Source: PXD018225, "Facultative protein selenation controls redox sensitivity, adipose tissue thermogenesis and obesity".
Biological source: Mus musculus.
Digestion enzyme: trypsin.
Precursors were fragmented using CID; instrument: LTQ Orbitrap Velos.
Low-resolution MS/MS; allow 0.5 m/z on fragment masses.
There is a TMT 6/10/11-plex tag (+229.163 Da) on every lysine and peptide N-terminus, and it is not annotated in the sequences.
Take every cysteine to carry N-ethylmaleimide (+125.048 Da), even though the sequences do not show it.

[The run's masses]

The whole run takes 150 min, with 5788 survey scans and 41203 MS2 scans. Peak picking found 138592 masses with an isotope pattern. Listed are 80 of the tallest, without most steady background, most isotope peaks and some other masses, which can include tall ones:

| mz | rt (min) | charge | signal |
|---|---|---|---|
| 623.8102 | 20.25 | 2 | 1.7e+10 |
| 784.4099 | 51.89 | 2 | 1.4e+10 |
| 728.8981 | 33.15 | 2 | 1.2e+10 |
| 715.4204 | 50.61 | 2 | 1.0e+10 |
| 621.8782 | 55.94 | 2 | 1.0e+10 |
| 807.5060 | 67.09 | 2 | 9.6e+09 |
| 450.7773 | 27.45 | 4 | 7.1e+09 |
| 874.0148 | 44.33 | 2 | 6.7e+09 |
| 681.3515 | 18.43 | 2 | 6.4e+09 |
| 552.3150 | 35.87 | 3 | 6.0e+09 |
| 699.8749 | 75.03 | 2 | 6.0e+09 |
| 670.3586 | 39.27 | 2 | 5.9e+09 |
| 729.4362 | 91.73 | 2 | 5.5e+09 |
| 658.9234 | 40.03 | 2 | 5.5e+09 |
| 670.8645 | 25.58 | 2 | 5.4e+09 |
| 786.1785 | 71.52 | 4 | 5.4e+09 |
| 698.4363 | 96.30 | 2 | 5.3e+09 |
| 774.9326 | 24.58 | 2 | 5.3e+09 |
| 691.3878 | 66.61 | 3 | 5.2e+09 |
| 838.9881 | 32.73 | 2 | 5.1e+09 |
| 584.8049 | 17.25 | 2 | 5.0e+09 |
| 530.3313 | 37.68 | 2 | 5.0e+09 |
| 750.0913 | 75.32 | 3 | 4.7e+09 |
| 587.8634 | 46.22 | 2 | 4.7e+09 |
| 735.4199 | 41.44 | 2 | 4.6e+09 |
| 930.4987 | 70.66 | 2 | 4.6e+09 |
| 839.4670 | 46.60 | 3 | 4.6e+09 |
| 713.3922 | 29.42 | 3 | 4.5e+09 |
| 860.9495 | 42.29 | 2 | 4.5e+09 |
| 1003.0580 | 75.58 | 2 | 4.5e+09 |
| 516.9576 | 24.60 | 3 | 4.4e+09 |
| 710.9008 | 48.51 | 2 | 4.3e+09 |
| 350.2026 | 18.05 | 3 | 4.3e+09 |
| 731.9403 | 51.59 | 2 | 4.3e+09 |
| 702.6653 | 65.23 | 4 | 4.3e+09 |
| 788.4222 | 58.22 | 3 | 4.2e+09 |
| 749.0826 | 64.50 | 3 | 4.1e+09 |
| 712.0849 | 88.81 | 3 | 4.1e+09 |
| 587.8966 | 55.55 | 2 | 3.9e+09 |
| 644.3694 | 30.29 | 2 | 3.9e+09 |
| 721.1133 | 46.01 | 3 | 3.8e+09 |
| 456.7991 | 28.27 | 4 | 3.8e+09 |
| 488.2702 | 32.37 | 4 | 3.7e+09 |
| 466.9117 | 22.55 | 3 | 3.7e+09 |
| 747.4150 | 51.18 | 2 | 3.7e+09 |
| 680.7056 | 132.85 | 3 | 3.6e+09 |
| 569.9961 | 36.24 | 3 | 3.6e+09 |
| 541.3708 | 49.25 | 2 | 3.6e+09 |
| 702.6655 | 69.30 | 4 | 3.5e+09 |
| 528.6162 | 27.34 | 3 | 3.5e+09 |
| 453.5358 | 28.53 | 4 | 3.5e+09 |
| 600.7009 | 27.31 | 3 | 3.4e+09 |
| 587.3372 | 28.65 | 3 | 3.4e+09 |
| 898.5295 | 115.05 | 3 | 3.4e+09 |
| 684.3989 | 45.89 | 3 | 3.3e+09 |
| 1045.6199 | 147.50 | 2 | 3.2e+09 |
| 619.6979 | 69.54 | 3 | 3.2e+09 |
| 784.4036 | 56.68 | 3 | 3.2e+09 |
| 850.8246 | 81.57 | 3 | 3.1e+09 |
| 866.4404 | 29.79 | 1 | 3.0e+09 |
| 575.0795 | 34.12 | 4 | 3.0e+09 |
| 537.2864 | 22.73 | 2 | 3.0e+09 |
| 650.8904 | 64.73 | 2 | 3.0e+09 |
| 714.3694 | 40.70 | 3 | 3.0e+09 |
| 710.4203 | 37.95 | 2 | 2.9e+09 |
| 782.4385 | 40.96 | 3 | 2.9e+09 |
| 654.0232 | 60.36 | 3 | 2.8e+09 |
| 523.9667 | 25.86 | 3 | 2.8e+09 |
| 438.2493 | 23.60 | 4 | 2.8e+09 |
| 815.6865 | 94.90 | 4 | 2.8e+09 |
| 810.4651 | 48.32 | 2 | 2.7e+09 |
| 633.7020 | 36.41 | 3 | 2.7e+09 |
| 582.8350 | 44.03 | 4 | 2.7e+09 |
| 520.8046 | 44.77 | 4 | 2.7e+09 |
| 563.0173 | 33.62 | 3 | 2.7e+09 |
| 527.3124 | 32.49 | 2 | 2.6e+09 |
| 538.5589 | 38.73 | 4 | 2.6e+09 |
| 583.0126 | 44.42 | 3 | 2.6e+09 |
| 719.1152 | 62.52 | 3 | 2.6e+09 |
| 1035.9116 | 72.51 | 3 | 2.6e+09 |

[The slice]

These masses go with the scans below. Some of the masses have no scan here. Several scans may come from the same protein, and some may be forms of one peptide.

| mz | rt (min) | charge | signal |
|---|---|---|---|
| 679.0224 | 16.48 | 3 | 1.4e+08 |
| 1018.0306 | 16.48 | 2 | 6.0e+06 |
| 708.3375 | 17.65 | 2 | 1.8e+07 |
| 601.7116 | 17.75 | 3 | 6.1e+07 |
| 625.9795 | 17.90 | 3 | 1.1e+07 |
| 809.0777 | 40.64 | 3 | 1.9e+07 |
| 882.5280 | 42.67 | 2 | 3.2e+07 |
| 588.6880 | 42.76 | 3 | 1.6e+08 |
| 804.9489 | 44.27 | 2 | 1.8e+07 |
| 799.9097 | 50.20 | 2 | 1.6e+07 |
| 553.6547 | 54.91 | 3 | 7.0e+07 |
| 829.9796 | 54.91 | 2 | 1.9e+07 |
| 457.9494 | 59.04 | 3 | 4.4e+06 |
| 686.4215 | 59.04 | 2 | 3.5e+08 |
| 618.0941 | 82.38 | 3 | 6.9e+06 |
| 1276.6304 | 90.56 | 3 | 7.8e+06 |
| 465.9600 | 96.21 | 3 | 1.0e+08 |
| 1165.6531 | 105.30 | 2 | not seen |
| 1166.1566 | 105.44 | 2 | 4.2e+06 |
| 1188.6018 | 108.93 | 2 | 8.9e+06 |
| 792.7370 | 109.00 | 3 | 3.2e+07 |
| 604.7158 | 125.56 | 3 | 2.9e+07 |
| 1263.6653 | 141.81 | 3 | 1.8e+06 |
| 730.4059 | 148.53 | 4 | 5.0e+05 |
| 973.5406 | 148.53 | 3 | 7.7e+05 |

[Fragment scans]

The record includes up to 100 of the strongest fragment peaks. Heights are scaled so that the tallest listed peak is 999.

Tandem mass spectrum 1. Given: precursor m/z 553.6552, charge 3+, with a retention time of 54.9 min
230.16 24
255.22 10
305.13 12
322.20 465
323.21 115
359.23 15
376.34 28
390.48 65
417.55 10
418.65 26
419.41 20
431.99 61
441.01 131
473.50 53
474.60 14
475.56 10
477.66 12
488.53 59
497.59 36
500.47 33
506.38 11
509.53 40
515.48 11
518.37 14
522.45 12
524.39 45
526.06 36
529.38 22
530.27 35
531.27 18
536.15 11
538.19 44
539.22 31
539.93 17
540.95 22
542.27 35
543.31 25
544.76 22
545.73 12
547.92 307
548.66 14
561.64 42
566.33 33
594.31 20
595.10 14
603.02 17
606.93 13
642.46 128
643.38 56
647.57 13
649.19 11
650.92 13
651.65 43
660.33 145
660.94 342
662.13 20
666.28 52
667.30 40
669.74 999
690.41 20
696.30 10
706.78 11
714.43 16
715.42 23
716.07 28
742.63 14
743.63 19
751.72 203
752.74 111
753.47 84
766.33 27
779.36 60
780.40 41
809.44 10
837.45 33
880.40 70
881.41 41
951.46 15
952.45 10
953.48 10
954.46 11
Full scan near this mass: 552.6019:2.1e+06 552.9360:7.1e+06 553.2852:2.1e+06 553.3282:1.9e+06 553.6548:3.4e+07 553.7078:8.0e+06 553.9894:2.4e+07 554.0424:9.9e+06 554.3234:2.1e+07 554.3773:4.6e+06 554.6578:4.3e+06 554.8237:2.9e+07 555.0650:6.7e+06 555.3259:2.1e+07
Marked peaks:
322.20 y2
538.19 y4
666.28 y5
880.40 y7
529.38 b3
642.46 b4
669.74 b10(2+)
660.33 b10-H2O(2+)
441.01 b6(2+) or y7(2+)
547.92 precursor-H2O(3+)
643.38 b4 isotope
881.41 y7 isotope
Proposed peptide: ISVIHTLQTDFR, 0.99
Source protein: SPRY domain-containing protein 4 (Spryd4, Q91WK1)

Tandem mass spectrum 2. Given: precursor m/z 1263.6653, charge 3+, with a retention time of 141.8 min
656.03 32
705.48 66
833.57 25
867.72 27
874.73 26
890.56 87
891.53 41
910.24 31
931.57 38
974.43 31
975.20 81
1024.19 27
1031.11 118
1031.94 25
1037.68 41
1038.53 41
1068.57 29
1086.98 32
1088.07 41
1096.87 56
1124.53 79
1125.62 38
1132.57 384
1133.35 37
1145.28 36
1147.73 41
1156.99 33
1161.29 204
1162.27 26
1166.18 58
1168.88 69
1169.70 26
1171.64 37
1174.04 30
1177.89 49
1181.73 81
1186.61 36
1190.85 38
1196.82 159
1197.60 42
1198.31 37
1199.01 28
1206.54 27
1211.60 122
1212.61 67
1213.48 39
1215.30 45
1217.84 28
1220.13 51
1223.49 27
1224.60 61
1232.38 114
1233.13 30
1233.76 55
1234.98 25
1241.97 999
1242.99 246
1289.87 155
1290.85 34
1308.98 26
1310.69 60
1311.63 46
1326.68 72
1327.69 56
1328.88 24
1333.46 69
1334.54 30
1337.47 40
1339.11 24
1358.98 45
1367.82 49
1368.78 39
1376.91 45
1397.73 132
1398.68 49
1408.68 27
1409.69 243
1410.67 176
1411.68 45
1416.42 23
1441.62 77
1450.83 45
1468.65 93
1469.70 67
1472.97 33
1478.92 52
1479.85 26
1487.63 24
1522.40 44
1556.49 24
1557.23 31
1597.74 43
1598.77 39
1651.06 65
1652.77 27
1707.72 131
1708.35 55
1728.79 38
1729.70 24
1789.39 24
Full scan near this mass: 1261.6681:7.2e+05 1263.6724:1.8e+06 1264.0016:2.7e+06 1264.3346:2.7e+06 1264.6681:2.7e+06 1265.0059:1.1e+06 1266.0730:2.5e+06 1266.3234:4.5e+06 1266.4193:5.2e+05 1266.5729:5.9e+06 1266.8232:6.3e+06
Marked peaks:
833.57 y6
890.56 y7
1037.68 y8
1124.53 y9
1211.60 y10
1326.68 y11
1397.73 y12
1468.65 y13
1597.74 y14
1728.79 y15
931.57 b6
1068.57 b7
1310.69 b9
1409.69 b10
1031.11 b16(2+)
1161.29 b18(2+)
1196.82 b19(2+)
1232.38 b20(2+)
1289.87 b21(2+)
1707.72 b30(2+)
1181.73 b8 or y21-H2O(2+)
891.53 y7 isotope
1125.62 y9 isotope
1212.61 y10 isotope
1311.63 b9 isotope
1327.69 y11 isotope
1398.68 y12 isotope
1410.67 b10 isotope
1469.70 y13 isotope
1598.77 y14 isotope
1729.70 y15 isotope
Proposed peptide: EEITTQHLEVPLQAEIMEAADSSFGSSGLLK, 0.99
Source protein: Torsin-3A (Tor3a, Q9ER38)

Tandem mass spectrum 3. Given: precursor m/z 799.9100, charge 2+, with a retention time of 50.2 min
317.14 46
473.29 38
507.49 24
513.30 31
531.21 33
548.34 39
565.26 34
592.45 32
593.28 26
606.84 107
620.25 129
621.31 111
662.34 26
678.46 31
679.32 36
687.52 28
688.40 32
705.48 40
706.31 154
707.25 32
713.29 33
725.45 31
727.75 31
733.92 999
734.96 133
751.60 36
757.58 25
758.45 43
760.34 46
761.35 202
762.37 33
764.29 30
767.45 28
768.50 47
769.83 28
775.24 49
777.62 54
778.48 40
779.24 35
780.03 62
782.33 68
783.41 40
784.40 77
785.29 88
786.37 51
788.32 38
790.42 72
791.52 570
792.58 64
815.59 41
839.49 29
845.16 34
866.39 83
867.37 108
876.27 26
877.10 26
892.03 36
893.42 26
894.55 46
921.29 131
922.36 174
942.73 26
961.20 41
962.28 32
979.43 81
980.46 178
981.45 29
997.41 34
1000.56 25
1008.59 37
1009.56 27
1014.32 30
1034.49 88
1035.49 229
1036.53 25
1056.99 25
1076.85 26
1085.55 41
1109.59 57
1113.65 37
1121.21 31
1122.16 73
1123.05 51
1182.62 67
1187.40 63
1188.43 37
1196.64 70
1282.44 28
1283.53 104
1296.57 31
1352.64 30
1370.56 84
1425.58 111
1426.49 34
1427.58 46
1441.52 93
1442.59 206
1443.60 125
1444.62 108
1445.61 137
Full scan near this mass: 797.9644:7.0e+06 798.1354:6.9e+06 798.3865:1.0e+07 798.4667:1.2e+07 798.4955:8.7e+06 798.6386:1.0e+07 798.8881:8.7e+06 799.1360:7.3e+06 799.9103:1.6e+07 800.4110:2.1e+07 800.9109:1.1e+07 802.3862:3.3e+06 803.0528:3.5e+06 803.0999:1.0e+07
Marked peaks:
565.26 y4
866.39 y7
979.43 y8
317.14 b1
620.25 b4
790.42 b6
921.29 b7
1034.49 b8
473.29 b3-H2O
893.42 a7
Proposed peptide: SSSELGMIFNER, 0.99
Source protein: Polypeptide N-acetylgalactosaminyltransferase 11 (Galnt11, Q921L8)

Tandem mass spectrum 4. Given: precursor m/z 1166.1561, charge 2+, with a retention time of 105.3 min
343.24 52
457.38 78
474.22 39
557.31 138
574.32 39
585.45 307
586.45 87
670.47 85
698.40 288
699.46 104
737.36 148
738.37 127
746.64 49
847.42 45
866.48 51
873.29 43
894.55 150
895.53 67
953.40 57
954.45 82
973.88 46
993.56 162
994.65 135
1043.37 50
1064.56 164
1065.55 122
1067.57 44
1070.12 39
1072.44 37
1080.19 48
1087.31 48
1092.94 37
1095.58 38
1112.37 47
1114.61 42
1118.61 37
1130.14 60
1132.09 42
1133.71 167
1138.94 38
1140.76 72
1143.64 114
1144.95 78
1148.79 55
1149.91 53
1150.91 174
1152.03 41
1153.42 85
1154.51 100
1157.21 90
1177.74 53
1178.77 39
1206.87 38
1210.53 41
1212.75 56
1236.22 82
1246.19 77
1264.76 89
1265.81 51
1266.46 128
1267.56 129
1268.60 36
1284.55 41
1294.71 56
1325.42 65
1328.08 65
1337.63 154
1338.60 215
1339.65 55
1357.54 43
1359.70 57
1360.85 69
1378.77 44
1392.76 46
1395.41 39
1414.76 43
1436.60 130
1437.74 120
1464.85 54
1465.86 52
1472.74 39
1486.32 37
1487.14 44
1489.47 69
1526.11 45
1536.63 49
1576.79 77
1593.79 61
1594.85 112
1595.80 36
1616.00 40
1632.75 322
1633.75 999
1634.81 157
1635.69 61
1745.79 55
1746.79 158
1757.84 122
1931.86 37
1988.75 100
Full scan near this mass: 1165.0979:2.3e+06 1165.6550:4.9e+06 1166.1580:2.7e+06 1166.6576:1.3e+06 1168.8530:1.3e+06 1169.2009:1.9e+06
Marked peaks:
574.32 y6
737.36 y7
953.40 y9
1153.42 y11
1266.46 y12
1337.63 y13
1436.60 y14
1632.75 y16
1745.79 y17
343.24 b1
457.38 b3
585.45 b4
698.40 b5
894.55 b7
993.56 b8
1064.56 b9
1177.74 b10
1264.76 b11
1464.85 b13
1593.79 b14
1359.70 b12-H2O
1360.85 b12-NH3
1576.79 b14-NH3
670.47 a5
557.31 a4 or y6-NH3
586.45 b4 isotope
699.46 b5 isotope
895.53 b7 isotope
1065.55 b9 isotope
1178.77 b10 isotope
1265.81 b11 isotope
1437.74 y14 isotope
1465.86 b13 isotope
Proposed peptide: LGGQLPVVAISLSEYPSSGAR isolated at M+1, 0.95
Source protein: Pleckstrin homology-like domain family B member 1 (Phldb1, Q6PDH0)

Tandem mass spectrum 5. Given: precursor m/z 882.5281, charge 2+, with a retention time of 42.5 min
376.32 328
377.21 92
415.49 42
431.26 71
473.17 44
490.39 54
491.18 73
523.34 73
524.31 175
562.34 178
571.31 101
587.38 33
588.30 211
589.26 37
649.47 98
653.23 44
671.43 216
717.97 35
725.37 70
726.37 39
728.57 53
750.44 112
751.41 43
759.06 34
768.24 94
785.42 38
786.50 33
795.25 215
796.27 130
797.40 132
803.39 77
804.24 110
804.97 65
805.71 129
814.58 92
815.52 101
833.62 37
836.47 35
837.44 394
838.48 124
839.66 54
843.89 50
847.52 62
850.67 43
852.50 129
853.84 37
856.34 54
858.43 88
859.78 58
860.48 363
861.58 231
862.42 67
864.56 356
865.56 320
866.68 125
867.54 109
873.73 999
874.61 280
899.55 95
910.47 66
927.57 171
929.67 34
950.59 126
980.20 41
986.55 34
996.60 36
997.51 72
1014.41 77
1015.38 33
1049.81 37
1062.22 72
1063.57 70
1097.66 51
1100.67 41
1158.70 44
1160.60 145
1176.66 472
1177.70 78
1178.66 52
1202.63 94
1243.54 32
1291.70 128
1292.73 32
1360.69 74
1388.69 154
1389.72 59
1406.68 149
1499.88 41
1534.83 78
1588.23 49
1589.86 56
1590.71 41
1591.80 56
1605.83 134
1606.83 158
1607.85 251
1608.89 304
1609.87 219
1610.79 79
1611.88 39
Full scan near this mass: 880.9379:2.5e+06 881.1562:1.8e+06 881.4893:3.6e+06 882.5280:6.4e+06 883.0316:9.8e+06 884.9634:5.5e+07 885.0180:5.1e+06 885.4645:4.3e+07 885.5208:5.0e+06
Marked peaks:
376.32 y1
562.34 y2
649.47 y3
750.44 y4
837.44 y5
950.59 y6
1063.57 y7
1176.66 y8
1291.70 y9
473.17 b2
588.30 b3
814.58 b5
927.57 b6
1202.63 b9
1388.69 b10
1158.70 y8-H2O
571.31 b3-NH3
797.40 b5-NH3
910.47 b6-NH3
996.60 b7-H2O
997.51 b7-NH3
1097.66 b8-H2O
899.55 a6
873.73 precursor-H2O(2+)
377.21 y1 isotope
589.26 b3 isotope
751.41 y4 isotope
838.48 y5 isotope
1177.70 y8 isotope
1292.73 y9 isotope
1389.72 b10 isotope
Proposed peptide: SRDLLISTSWK, 0.99
Source protein: Ferroptosis suppressor protein 1 (Aifm2, Q8BUE4)

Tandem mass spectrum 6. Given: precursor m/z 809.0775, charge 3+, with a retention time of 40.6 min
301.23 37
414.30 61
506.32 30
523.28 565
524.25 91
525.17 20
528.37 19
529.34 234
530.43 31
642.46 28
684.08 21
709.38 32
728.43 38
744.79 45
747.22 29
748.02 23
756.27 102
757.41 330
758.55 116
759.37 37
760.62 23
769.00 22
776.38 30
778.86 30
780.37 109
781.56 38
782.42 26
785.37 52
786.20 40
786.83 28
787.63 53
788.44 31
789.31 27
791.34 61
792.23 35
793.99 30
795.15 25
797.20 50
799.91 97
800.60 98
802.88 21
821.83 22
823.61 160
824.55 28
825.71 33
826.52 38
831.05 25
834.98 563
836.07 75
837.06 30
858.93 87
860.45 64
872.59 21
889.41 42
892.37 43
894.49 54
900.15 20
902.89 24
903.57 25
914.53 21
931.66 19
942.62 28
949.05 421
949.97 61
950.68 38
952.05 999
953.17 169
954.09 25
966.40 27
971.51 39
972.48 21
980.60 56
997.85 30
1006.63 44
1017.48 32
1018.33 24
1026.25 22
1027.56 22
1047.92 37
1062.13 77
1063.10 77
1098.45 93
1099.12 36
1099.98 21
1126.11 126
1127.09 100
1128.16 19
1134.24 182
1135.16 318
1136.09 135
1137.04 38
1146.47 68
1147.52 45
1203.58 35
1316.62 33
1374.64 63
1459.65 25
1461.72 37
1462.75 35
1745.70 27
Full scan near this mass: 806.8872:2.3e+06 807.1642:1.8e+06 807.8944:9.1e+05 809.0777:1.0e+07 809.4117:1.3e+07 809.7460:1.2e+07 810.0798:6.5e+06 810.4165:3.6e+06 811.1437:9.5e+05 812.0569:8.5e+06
Marked peaks:
523.28 y4
709.38 y6
780.37 y7
834.98 y12(2+)
949.05 y14(2+)
1006.63 y15(2+)
1063.10 y16(2+)
301.23 b1
414.30 b2
529.34 b3
642.46 b4
757.41 b5
931.66 b7
823.61 b10(2+)
858.93 b11(2+)
894.49 b12(2+)
952.05 b13(2+)
980.60 b14(2+)
1062.13 b15(2+)
1126.11 b16(2+)
524.25 y4 isotope
530.43 b3 isotope
758.55 b5 isotope
781.56 y7 isotope
Proposed peptide: ALDLDSSCKEAADGYQR, 0.99
Source protein: Stress-induced-phosphoprotein 1 (Stip1, Q60864)

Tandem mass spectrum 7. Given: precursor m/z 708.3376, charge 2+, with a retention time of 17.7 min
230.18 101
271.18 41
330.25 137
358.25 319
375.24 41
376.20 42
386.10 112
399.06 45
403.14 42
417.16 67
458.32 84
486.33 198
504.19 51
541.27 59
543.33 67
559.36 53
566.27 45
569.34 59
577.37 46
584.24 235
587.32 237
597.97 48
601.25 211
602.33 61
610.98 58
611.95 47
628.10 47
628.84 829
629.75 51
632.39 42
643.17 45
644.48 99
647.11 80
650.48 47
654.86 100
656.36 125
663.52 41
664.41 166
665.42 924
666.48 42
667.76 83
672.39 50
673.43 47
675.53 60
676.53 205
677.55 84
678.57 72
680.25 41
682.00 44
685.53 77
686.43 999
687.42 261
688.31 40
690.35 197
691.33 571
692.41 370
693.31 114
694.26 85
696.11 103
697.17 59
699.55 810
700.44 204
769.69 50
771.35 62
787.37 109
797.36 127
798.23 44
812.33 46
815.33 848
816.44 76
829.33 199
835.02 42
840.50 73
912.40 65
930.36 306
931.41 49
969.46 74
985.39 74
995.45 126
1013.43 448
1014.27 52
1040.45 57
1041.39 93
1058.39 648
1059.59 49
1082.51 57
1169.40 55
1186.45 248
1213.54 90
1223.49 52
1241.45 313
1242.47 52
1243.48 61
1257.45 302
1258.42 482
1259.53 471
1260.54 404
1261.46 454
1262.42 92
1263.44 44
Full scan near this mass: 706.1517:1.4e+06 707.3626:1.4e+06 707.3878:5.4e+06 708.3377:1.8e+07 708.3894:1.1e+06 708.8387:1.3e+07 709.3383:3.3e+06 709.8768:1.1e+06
Marked peaks:
403.14 y2
504.19 y3
601.25 y4
829.33 y5
930.36 y6
1058.39 y7
358.25 b1
486.33 b2
587.32 b3
815.33 b4
1013.43 b6
1241.45 b7
386.10 y2-NH3
584.24 y4-NH3
812.33 y5-NH3
1040.45 y7-H2O
1041.39 y7-NH3
569.34 b3-H2O
797.36 b4-H2O
995.45 b6-H2O
1223.49 b7-H2O
330.25 a1
458.32 a2
559.36 a3
787.37 a4
1213.54 a7
699.55 precursor-H2O(2+)
602.33 y4 isotope
798.23 b4-H2O isotope
816.44 b4 isotope
931.41 y6 isotope
1014.27 b6 isotope
1059.59 y7 isotope
1242.47 b7 isotope
Proposed peptide: QQTCPTCR, 0.99
Source protein: E3 ubiquitin-protein ligase synoviolin (Syvn1, Q9DBY1)

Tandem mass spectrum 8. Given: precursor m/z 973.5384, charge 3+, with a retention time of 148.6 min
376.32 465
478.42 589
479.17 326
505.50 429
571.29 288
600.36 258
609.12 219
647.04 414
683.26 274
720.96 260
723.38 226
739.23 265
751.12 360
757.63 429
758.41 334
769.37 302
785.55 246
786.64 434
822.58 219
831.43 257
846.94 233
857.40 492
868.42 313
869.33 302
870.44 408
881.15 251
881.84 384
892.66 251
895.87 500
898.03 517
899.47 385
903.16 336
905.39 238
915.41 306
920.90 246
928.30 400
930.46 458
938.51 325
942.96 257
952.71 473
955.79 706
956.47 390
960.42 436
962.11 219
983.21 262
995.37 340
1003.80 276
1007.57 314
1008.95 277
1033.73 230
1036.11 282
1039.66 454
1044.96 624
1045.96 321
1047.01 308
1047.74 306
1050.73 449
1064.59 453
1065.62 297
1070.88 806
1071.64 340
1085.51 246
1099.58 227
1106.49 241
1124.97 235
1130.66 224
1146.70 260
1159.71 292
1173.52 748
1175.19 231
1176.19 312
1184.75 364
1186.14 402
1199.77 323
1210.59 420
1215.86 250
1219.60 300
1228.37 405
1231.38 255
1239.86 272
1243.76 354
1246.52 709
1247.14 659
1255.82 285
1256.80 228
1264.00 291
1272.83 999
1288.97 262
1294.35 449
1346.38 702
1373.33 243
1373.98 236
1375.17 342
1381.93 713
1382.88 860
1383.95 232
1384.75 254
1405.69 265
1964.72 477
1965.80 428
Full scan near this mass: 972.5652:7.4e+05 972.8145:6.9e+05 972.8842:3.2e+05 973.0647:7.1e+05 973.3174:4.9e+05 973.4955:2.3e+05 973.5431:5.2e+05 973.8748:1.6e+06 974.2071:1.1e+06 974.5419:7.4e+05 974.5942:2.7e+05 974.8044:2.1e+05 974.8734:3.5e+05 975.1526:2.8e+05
Marked peaks:
785.55 y5
955.79 y7
1070.88 y8
1382.88 y11
757.63 y12(2+)
505.50 y12(3+)
928.30 y14(2+)
1124.97 y17(2+)
1175.19 y18(2+)
1288.97 y20(2+)
1064.59 b7
1405.69 b9
769.37 b10(2+)
868.42 b12(2+)
1246.52 b17(2+)
1065.62 b7 isotope
1383.95 y11 isotope
Proposed peptide: LVQTTYECLMQAIDAVKPGVR, 0.99
Source protein: Methionine aminopeptidase 1 (Metap1, Q8BP48)

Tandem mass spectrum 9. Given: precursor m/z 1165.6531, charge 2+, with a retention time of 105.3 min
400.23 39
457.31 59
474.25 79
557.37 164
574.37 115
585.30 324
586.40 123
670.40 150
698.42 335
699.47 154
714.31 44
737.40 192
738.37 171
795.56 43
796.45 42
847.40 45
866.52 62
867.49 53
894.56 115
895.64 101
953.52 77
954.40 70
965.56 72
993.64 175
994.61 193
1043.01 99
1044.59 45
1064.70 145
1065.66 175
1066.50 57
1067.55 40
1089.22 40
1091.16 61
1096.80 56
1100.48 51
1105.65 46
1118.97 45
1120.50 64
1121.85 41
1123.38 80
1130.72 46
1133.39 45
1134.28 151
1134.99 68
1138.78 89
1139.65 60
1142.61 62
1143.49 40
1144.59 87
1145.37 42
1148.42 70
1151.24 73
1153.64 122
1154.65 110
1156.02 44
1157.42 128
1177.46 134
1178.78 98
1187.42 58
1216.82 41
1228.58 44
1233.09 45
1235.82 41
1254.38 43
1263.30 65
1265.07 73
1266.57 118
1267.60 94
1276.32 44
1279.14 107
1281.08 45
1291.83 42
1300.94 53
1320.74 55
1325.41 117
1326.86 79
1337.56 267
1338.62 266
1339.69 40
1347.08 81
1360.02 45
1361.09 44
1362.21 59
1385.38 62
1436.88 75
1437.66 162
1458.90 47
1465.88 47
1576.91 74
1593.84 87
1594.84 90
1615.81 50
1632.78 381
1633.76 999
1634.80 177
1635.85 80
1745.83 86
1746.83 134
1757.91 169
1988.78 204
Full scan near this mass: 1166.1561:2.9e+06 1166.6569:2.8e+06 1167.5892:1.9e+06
Marked peaks:
574.37 y6
737.40 y7
953.52 y9
1153.64 y11
1266.57 y12
1337.56 y13
1632.78 y16
1745.83 y17
994.61 y20(2+)
400.23 b2
457.31 b3
585.30 b4
698.42 b5
795.56 b6
894.56 b7
993.64 b8
1064.70 b9
1593.84 b14
1320.74 y13-NH3
1615.81 y16-NH3
1576.91 b14-NH3
557.37 a4
670.40 a5
965.56 a8
586.40 b4 isotope
699.47 b5 isotope
1154.65 y11 isotope
1267.60 y12 isotope
1338.62 y13 isotope
1594.84 b14 isotope
Proposed peptide: LGGQLPVVAISLSEYPSSGAR, 0.99
Source protein: Pleckstrin homology-like domain family B member 1 (Phldb1, Q6PDH0)

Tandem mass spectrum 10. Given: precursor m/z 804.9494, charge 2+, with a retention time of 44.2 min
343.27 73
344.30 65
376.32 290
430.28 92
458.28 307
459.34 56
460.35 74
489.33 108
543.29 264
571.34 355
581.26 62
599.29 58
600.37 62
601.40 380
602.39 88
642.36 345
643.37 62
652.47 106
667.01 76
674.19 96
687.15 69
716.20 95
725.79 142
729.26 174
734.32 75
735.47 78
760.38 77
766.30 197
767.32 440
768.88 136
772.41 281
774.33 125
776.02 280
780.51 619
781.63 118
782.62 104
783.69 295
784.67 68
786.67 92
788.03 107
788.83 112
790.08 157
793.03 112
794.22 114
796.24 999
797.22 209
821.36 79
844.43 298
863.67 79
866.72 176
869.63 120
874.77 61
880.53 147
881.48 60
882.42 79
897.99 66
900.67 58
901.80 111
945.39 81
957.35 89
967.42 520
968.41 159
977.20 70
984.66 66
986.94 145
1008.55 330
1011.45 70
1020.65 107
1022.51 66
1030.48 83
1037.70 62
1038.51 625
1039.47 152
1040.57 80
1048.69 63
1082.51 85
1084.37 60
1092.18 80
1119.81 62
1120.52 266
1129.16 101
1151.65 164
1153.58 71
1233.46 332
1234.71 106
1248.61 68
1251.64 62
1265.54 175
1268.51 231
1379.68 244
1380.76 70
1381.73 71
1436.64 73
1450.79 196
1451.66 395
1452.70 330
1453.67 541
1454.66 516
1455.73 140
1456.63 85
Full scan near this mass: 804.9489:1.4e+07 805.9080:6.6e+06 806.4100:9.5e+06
Marked peaks:
376.32 y1
489.33 y2
652.47 y3
880.53 y4
967.42 y5
1038.51 y6
1151.65 y7
1265.54 y8
458.28 b2
571.34 b3
642.36 b4
729.26 b5
957.35 b6
1120.52 b7
1233.46 b8
1248.61 y8-NH3
430.28 a2
543.29 a3
796.24 precursor-H2O(2+)
459.34 b2 isotope
643.37 b4 isotope
881.48 y4 isotope
968.41 y5 isotope
1039.47 y6 isotope
Proposed peptide: NNLASCYLK, 0.99
Source protein: Kinesin light chain 1 (Klc1, O88447) (or a close relative)

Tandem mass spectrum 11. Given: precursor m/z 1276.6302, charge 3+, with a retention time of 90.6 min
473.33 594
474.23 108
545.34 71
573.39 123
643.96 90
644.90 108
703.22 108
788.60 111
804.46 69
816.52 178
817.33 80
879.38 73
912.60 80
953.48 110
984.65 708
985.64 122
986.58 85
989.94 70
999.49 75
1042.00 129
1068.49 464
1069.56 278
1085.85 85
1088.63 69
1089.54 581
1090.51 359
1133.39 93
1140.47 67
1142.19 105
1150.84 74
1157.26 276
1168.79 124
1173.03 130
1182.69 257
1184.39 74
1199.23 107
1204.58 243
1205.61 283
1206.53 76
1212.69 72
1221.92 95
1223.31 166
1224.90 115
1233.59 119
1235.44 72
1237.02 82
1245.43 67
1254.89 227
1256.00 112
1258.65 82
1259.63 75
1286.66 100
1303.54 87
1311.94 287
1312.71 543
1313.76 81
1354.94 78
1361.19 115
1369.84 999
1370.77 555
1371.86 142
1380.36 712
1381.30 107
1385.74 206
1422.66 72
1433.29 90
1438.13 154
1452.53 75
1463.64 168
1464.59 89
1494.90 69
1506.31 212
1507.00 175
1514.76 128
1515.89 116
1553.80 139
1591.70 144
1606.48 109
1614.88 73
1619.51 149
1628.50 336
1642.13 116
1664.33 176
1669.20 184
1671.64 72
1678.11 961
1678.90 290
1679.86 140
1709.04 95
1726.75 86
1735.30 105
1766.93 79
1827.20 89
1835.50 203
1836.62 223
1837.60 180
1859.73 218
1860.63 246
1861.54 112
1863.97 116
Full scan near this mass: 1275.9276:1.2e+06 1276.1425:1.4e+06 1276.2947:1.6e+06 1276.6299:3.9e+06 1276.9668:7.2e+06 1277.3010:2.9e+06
Marked peaks:
473.33 y2
804.46 y5
1089.54 y7
1204.58 y8
1463.64 y11
984.65 y13(2+)
1042.00 y14(2+)
1380.36 y20(2+)
1438.13 y21(2+)
1506.31 y22(2+)
1735.30 y26(2+)
816.52 b5
953.48 b6
1068.49 b7
1286.66 b9
643.96 b9(2+)
1385.74 b10
1514.76 b11
1859.73 b14
1182.69 b16(2+)
1254.89 b18(2+)
1369.84 b20(2+)
1628.50 b24(2+)
1678.11 b25(2+)
1212.69 y17-H2O(2+)
1258.65 a9
1157.26 y16(2+) or y26(3+)
1553.80 b23-H2O(2+) or y23-H2O(2+)
474.23 y2 isotope
817.33 b5 isotope
1069.56 b7 isotope
1090.51 y7 isotope
1464.59 y11 isotope
1515.89 b11 isotope
1860.63 b14 isotope
Proposed peptide: EWTGLHDAFVETEDFKGSDDGCTMVPK isolated at M+1, 0.99
Source protein: Sphingomyelin phosphodiesterase 2 (Smpd2, O70572)

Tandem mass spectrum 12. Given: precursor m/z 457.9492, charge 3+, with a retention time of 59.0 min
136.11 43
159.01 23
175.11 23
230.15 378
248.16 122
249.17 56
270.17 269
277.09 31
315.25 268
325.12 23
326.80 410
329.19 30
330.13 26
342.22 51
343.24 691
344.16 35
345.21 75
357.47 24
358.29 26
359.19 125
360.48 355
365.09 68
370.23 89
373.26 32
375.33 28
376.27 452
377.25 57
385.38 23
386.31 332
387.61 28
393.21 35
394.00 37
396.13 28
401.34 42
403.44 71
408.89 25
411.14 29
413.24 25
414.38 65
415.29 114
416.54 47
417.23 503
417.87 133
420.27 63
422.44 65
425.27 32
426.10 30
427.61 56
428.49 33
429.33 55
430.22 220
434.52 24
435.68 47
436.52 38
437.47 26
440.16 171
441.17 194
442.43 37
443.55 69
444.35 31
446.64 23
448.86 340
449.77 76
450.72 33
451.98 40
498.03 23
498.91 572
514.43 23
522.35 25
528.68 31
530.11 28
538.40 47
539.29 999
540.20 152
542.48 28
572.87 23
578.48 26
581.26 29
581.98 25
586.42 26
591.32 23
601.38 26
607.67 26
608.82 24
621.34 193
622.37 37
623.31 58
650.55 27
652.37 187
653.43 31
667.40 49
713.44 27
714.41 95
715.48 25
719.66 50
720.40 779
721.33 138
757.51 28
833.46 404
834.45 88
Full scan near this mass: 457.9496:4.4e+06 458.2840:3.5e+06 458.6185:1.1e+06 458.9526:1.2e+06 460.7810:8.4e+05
Marked peaks:
376.27 y1
539.29 y2
270.17 y2(2+)
652.37 y3
326.80 y3(2+)
343.24 b1
621.34 b3
720.40 b4
360.48 b4(2+)
833.46 b5
417.23 b5(2+)
498.91 b6(2+)
359.19 y1-NH3
440.16 b2-H2O
315.25 a1
430.22 a2
136.11 immonium Y
377.25 y1 isotope
540.20 y2 isotope
622.37 b3 isotope
653.43 y3 isotope
721.33 b4 isotope
834.45 b5 isotope
Proposed peptide: IDYVLYK, 0.95
Source protein: Sphingomyelin phosphodiesterase 2 (Smpd2, O70572)

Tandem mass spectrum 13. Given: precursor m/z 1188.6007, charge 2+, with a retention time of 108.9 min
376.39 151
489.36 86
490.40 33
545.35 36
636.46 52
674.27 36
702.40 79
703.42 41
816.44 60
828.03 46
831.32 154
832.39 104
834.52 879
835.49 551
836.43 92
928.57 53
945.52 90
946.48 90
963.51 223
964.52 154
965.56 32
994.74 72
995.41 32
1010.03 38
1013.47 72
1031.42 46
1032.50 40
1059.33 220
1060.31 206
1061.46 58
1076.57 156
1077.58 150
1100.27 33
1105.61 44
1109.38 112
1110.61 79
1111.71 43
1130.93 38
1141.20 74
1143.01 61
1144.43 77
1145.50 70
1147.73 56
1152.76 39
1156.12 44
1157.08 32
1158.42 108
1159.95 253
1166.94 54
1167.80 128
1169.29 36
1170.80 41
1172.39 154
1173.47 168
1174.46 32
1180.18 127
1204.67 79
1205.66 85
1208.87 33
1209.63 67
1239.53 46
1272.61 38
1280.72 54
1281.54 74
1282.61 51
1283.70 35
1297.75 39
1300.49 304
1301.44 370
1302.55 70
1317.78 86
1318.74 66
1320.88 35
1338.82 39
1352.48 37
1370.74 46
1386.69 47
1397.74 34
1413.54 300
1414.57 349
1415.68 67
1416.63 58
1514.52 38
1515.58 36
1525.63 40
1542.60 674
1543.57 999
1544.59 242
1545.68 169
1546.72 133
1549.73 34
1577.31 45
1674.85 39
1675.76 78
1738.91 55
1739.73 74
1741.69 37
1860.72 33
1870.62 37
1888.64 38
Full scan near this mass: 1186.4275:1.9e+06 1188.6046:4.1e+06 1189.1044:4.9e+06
Marked peaks:
376.39 y1
489.36 y2
636.46 y3
834.52 y5
963.51 y6
1076.57 y7
1204.67 y8
1317.78 y9
1674.85 y11
831.32 b4
1059.33 b5
1172.39 b6
1300.49 b7
1413.54 b8
1542.60 b9
816.44 y5-H2O
945.52 y6-H2O
946.48 y6-NH3
1525.63 b9-NH3
674.27 a3
1031.42 a5
1144.43 a6
490.40 y2 isotope
832.39 b4 isotope
835.49 y5 isotope
964.52 y6 isotope
1318.74 y9 isotope
Proposed peptide: DCEECIQLEPTFIK, 0.99
Source protein: Stress-induced-phosphoprotein 1 (Stip1, Q60864)

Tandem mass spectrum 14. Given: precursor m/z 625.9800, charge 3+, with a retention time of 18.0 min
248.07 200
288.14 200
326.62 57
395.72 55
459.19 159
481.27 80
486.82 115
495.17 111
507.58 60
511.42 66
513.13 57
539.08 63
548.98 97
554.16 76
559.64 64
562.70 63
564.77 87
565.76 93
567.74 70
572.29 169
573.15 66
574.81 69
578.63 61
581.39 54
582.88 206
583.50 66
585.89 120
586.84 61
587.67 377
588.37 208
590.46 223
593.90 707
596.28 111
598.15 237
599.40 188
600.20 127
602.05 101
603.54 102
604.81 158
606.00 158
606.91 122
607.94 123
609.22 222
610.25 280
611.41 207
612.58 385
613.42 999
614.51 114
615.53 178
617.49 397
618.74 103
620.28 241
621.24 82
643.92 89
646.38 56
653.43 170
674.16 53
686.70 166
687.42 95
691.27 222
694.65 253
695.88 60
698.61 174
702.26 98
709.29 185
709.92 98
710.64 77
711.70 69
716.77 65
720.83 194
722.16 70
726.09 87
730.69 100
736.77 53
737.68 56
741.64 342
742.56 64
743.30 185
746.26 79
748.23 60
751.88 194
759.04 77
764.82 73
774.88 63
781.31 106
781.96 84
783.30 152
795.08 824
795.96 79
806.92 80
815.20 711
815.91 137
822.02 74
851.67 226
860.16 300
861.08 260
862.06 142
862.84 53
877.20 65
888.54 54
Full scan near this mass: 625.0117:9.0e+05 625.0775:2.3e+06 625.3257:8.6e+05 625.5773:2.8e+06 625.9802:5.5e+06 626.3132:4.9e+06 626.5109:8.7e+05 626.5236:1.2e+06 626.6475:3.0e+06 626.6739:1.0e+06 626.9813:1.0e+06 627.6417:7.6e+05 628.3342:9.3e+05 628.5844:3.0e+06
Marked peaks:
288.14 y2
587.67 y10(2+)
709.29 y13(2+)
459.19 b3
888.54 b8
596.28 b10(2+)
653.43 b11(2+)
795.08 b14(2+)
851.67 b15(2+)
620.28 precursor-H2O(3+)
Proposed peptide: GGDGGEGERFNPGELR, 0.95
Source protein: Transcription elongation regulator 1 (Tcerg1, Q8CGF7)

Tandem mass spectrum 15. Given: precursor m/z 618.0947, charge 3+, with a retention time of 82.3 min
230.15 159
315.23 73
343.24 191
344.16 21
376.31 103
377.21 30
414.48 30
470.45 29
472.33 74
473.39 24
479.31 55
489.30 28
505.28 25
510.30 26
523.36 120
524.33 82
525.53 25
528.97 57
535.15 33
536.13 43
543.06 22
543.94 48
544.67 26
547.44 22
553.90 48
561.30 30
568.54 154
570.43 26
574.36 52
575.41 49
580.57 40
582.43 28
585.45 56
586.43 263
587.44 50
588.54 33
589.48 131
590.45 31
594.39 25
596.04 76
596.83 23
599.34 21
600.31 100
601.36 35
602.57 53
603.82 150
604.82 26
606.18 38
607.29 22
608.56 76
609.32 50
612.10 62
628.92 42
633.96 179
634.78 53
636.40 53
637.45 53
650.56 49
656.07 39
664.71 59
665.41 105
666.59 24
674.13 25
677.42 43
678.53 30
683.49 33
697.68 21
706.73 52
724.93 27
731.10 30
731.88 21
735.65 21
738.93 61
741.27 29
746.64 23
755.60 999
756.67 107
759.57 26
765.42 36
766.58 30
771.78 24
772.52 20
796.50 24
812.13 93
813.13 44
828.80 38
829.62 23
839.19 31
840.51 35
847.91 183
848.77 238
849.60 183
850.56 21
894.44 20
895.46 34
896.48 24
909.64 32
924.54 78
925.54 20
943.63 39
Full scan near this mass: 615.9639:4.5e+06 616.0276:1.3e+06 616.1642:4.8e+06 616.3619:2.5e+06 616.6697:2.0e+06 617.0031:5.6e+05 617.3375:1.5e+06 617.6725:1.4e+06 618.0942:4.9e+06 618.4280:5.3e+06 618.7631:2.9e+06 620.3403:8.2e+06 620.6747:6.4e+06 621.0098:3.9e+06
Marked peaks:
376.31 y1
489.30 y2
586.43 y3
943.63 y4
755.60 y10(2+)
343.24 b1
683.49 b5
796.50 b6
909.64 b7
633.96 b8(2+)
665.41 b5-H2O
568.54 y3-H2O or a4
377.21 y1 isotope
587.44 y3 isotope
666.59 b5-H2O isotope
Proposed peptide: LPGVSLLKPLK, 0.99
Source protein: Ceramide glucosyltransferase (Ugcg, O88693)

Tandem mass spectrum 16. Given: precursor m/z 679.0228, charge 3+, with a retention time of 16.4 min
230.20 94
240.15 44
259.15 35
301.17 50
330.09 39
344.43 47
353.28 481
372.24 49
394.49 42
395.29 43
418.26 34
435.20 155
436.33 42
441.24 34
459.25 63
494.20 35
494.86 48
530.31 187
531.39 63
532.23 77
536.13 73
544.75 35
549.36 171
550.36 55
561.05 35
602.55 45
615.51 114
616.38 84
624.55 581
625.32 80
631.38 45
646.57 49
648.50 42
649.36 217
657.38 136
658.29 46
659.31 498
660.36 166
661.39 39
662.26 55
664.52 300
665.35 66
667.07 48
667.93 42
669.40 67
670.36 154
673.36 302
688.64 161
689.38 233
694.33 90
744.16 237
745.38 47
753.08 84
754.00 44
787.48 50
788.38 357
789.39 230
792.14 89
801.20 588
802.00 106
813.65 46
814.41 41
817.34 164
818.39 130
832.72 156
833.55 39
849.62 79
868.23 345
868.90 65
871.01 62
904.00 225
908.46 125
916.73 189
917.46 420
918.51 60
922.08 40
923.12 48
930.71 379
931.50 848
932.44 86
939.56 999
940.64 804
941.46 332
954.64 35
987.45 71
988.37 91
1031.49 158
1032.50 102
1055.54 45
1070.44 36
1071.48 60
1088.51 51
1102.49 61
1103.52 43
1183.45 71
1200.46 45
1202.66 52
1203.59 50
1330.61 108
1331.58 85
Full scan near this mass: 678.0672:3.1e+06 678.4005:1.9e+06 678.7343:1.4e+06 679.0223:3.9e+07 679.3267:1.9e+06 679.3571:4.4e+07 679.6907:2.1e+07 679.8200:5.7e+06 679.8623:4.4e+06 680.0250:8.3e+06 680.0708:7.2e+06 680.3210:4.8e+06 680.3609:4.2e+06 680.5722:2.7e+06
Marked peaks:
435.20 y3
549.36 y4
353.28 y5(2+)
624.55 y10(2+)
832.72 y14(2+)
868.23 y15(2+)
301.17 b1
372.24 b2
459.25 b3
230.20 b3(2+)
530.31 b4
659.31 b5
788.38 b6
987.45 b8
494.20 b8(2+)
1088.51 b9
544.75 b9(2+)
1330.61 b11
744.16 b12(2+)
801.20 b13(2+)
849.62 b14(2+)
930.71 b15(2+)
532.23 y4-NH3
817.34 y6-NH3
1031.49 y8-NH3
615.51 y10-H2O(2+)
441.24 b3-H2O
1071.48 b9-NH3
792.14 b13-H2O(2+)
631.38 a5
673.36 precursor-H2O(3+)
436.33 y3 isotope
531.39 b4 isotope
550.36 y4 isotope
660.36 b5 isotope
789.39 b6 isotope
1032.50 y8-NH3 isotope
1331.58 b11 isotope
Proposed peptide: AASAEEQATIERNPYR, 0.99
Source protein: Small ribosomal subunit protein uS7m (Mrps7, Q80X85)

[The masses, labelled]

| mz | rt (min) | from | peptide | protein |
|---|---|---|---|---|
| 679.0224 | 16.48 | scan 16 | AASAEEQATIERNPYR | Mrps7 |
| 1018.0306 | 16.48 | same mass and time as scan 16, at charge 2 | AASAEEQATIERNPYR | Mrps7 |
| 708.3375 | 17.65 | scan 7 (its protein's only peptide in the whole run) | QQTCPTCR | Syvn1 (rests on one peptide) |
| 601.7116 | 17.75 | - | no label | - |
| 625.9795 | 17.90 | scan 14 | GGDGGEGERFNPGELR | Tcerg1 |
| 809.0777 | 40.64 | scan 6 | ALDLDSSCKEAADGYQR | Stip1 |
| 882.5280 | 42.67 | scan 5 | SRDLLISTSWK | Aifm2 |
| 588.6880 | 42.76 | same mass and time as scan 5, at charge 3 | SRDLLISTSWK | Aifm2 |
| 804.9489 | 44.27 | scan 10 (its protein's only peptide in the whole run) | NNLASCYLK | Klc1 (or a close relative) (rests on one peptide) |
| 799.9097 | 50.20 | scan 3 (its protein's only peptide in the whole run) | SSSELGMIFNER | Galnt11 (rests on one peptide) |
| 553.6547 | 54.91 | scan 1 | ISVIHTLQTDFR | Spryd4 |
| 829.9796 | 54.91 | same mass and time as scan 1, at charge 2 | ISVIHTLQTDFR | Spryd4 |
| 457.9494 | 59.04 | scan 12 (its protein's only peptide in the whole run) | IDYVLYK | Smpd2 (rests on one peptide) |
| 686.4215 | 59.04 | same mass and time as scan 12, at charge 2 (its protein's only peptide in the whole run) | IDYVLYK | Smpd2 (rests on one peptide) |
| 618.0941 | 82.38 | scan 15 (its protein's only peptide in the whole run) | LPGVSLLKPLK | Ugcg (rests on one peptide) |
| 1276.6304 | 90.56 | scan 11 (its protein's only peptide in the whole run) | EWTGLHDAFVETEDFKGSDDGCTMVPK isolated at M+1 | Smpd2 (rests on one peptide) |
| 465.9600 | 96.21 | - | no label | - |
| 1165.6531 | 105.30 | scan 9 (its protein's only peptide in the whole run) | LGGQLPVVAISLSEYPSSGAR | Phldb1 (rests on one peptide) |
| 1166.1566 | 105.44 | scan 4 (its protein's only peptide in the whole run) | LGGQLPVVAISLSEYPSSGAR isolated at M+1 | Phldb1 (rests on one peptide) |
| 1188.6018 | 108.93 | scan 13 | DCEECIQLEPTFIK | Stip1 |
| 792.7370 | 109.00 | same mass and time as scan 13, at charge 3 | DCEECIQLEPTFIK | Stip1 |
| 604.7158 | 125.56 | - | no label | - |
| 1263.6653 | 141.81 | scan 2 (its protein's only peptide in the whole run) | EEITTQHLEVPLQAEIMEAADSSFGSSGLLK | Tor3a (rests on one peptide) |
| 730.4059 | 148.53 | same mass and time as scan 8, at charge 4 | LVQTTYECLMQAIDAVKPGVR | Metap1 |
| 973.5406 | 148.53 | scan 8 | LVQTTYECLMQAIDAVKPGVR | Metap1 |

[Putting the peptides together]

- Scans 6 and 13: 2 peptides of Stress-induced-phosphoprotein 1 (Stip1, Q60864). These scans cover residues 416-429 and 454-470 of its 543 residues.
- Scans 11 and 12: 2 peptides of Sphingomyelin phosphodiesterase 2 (Smpd2, O70572). These scans cover residues 193-219 and 237-243 of its 419 residues.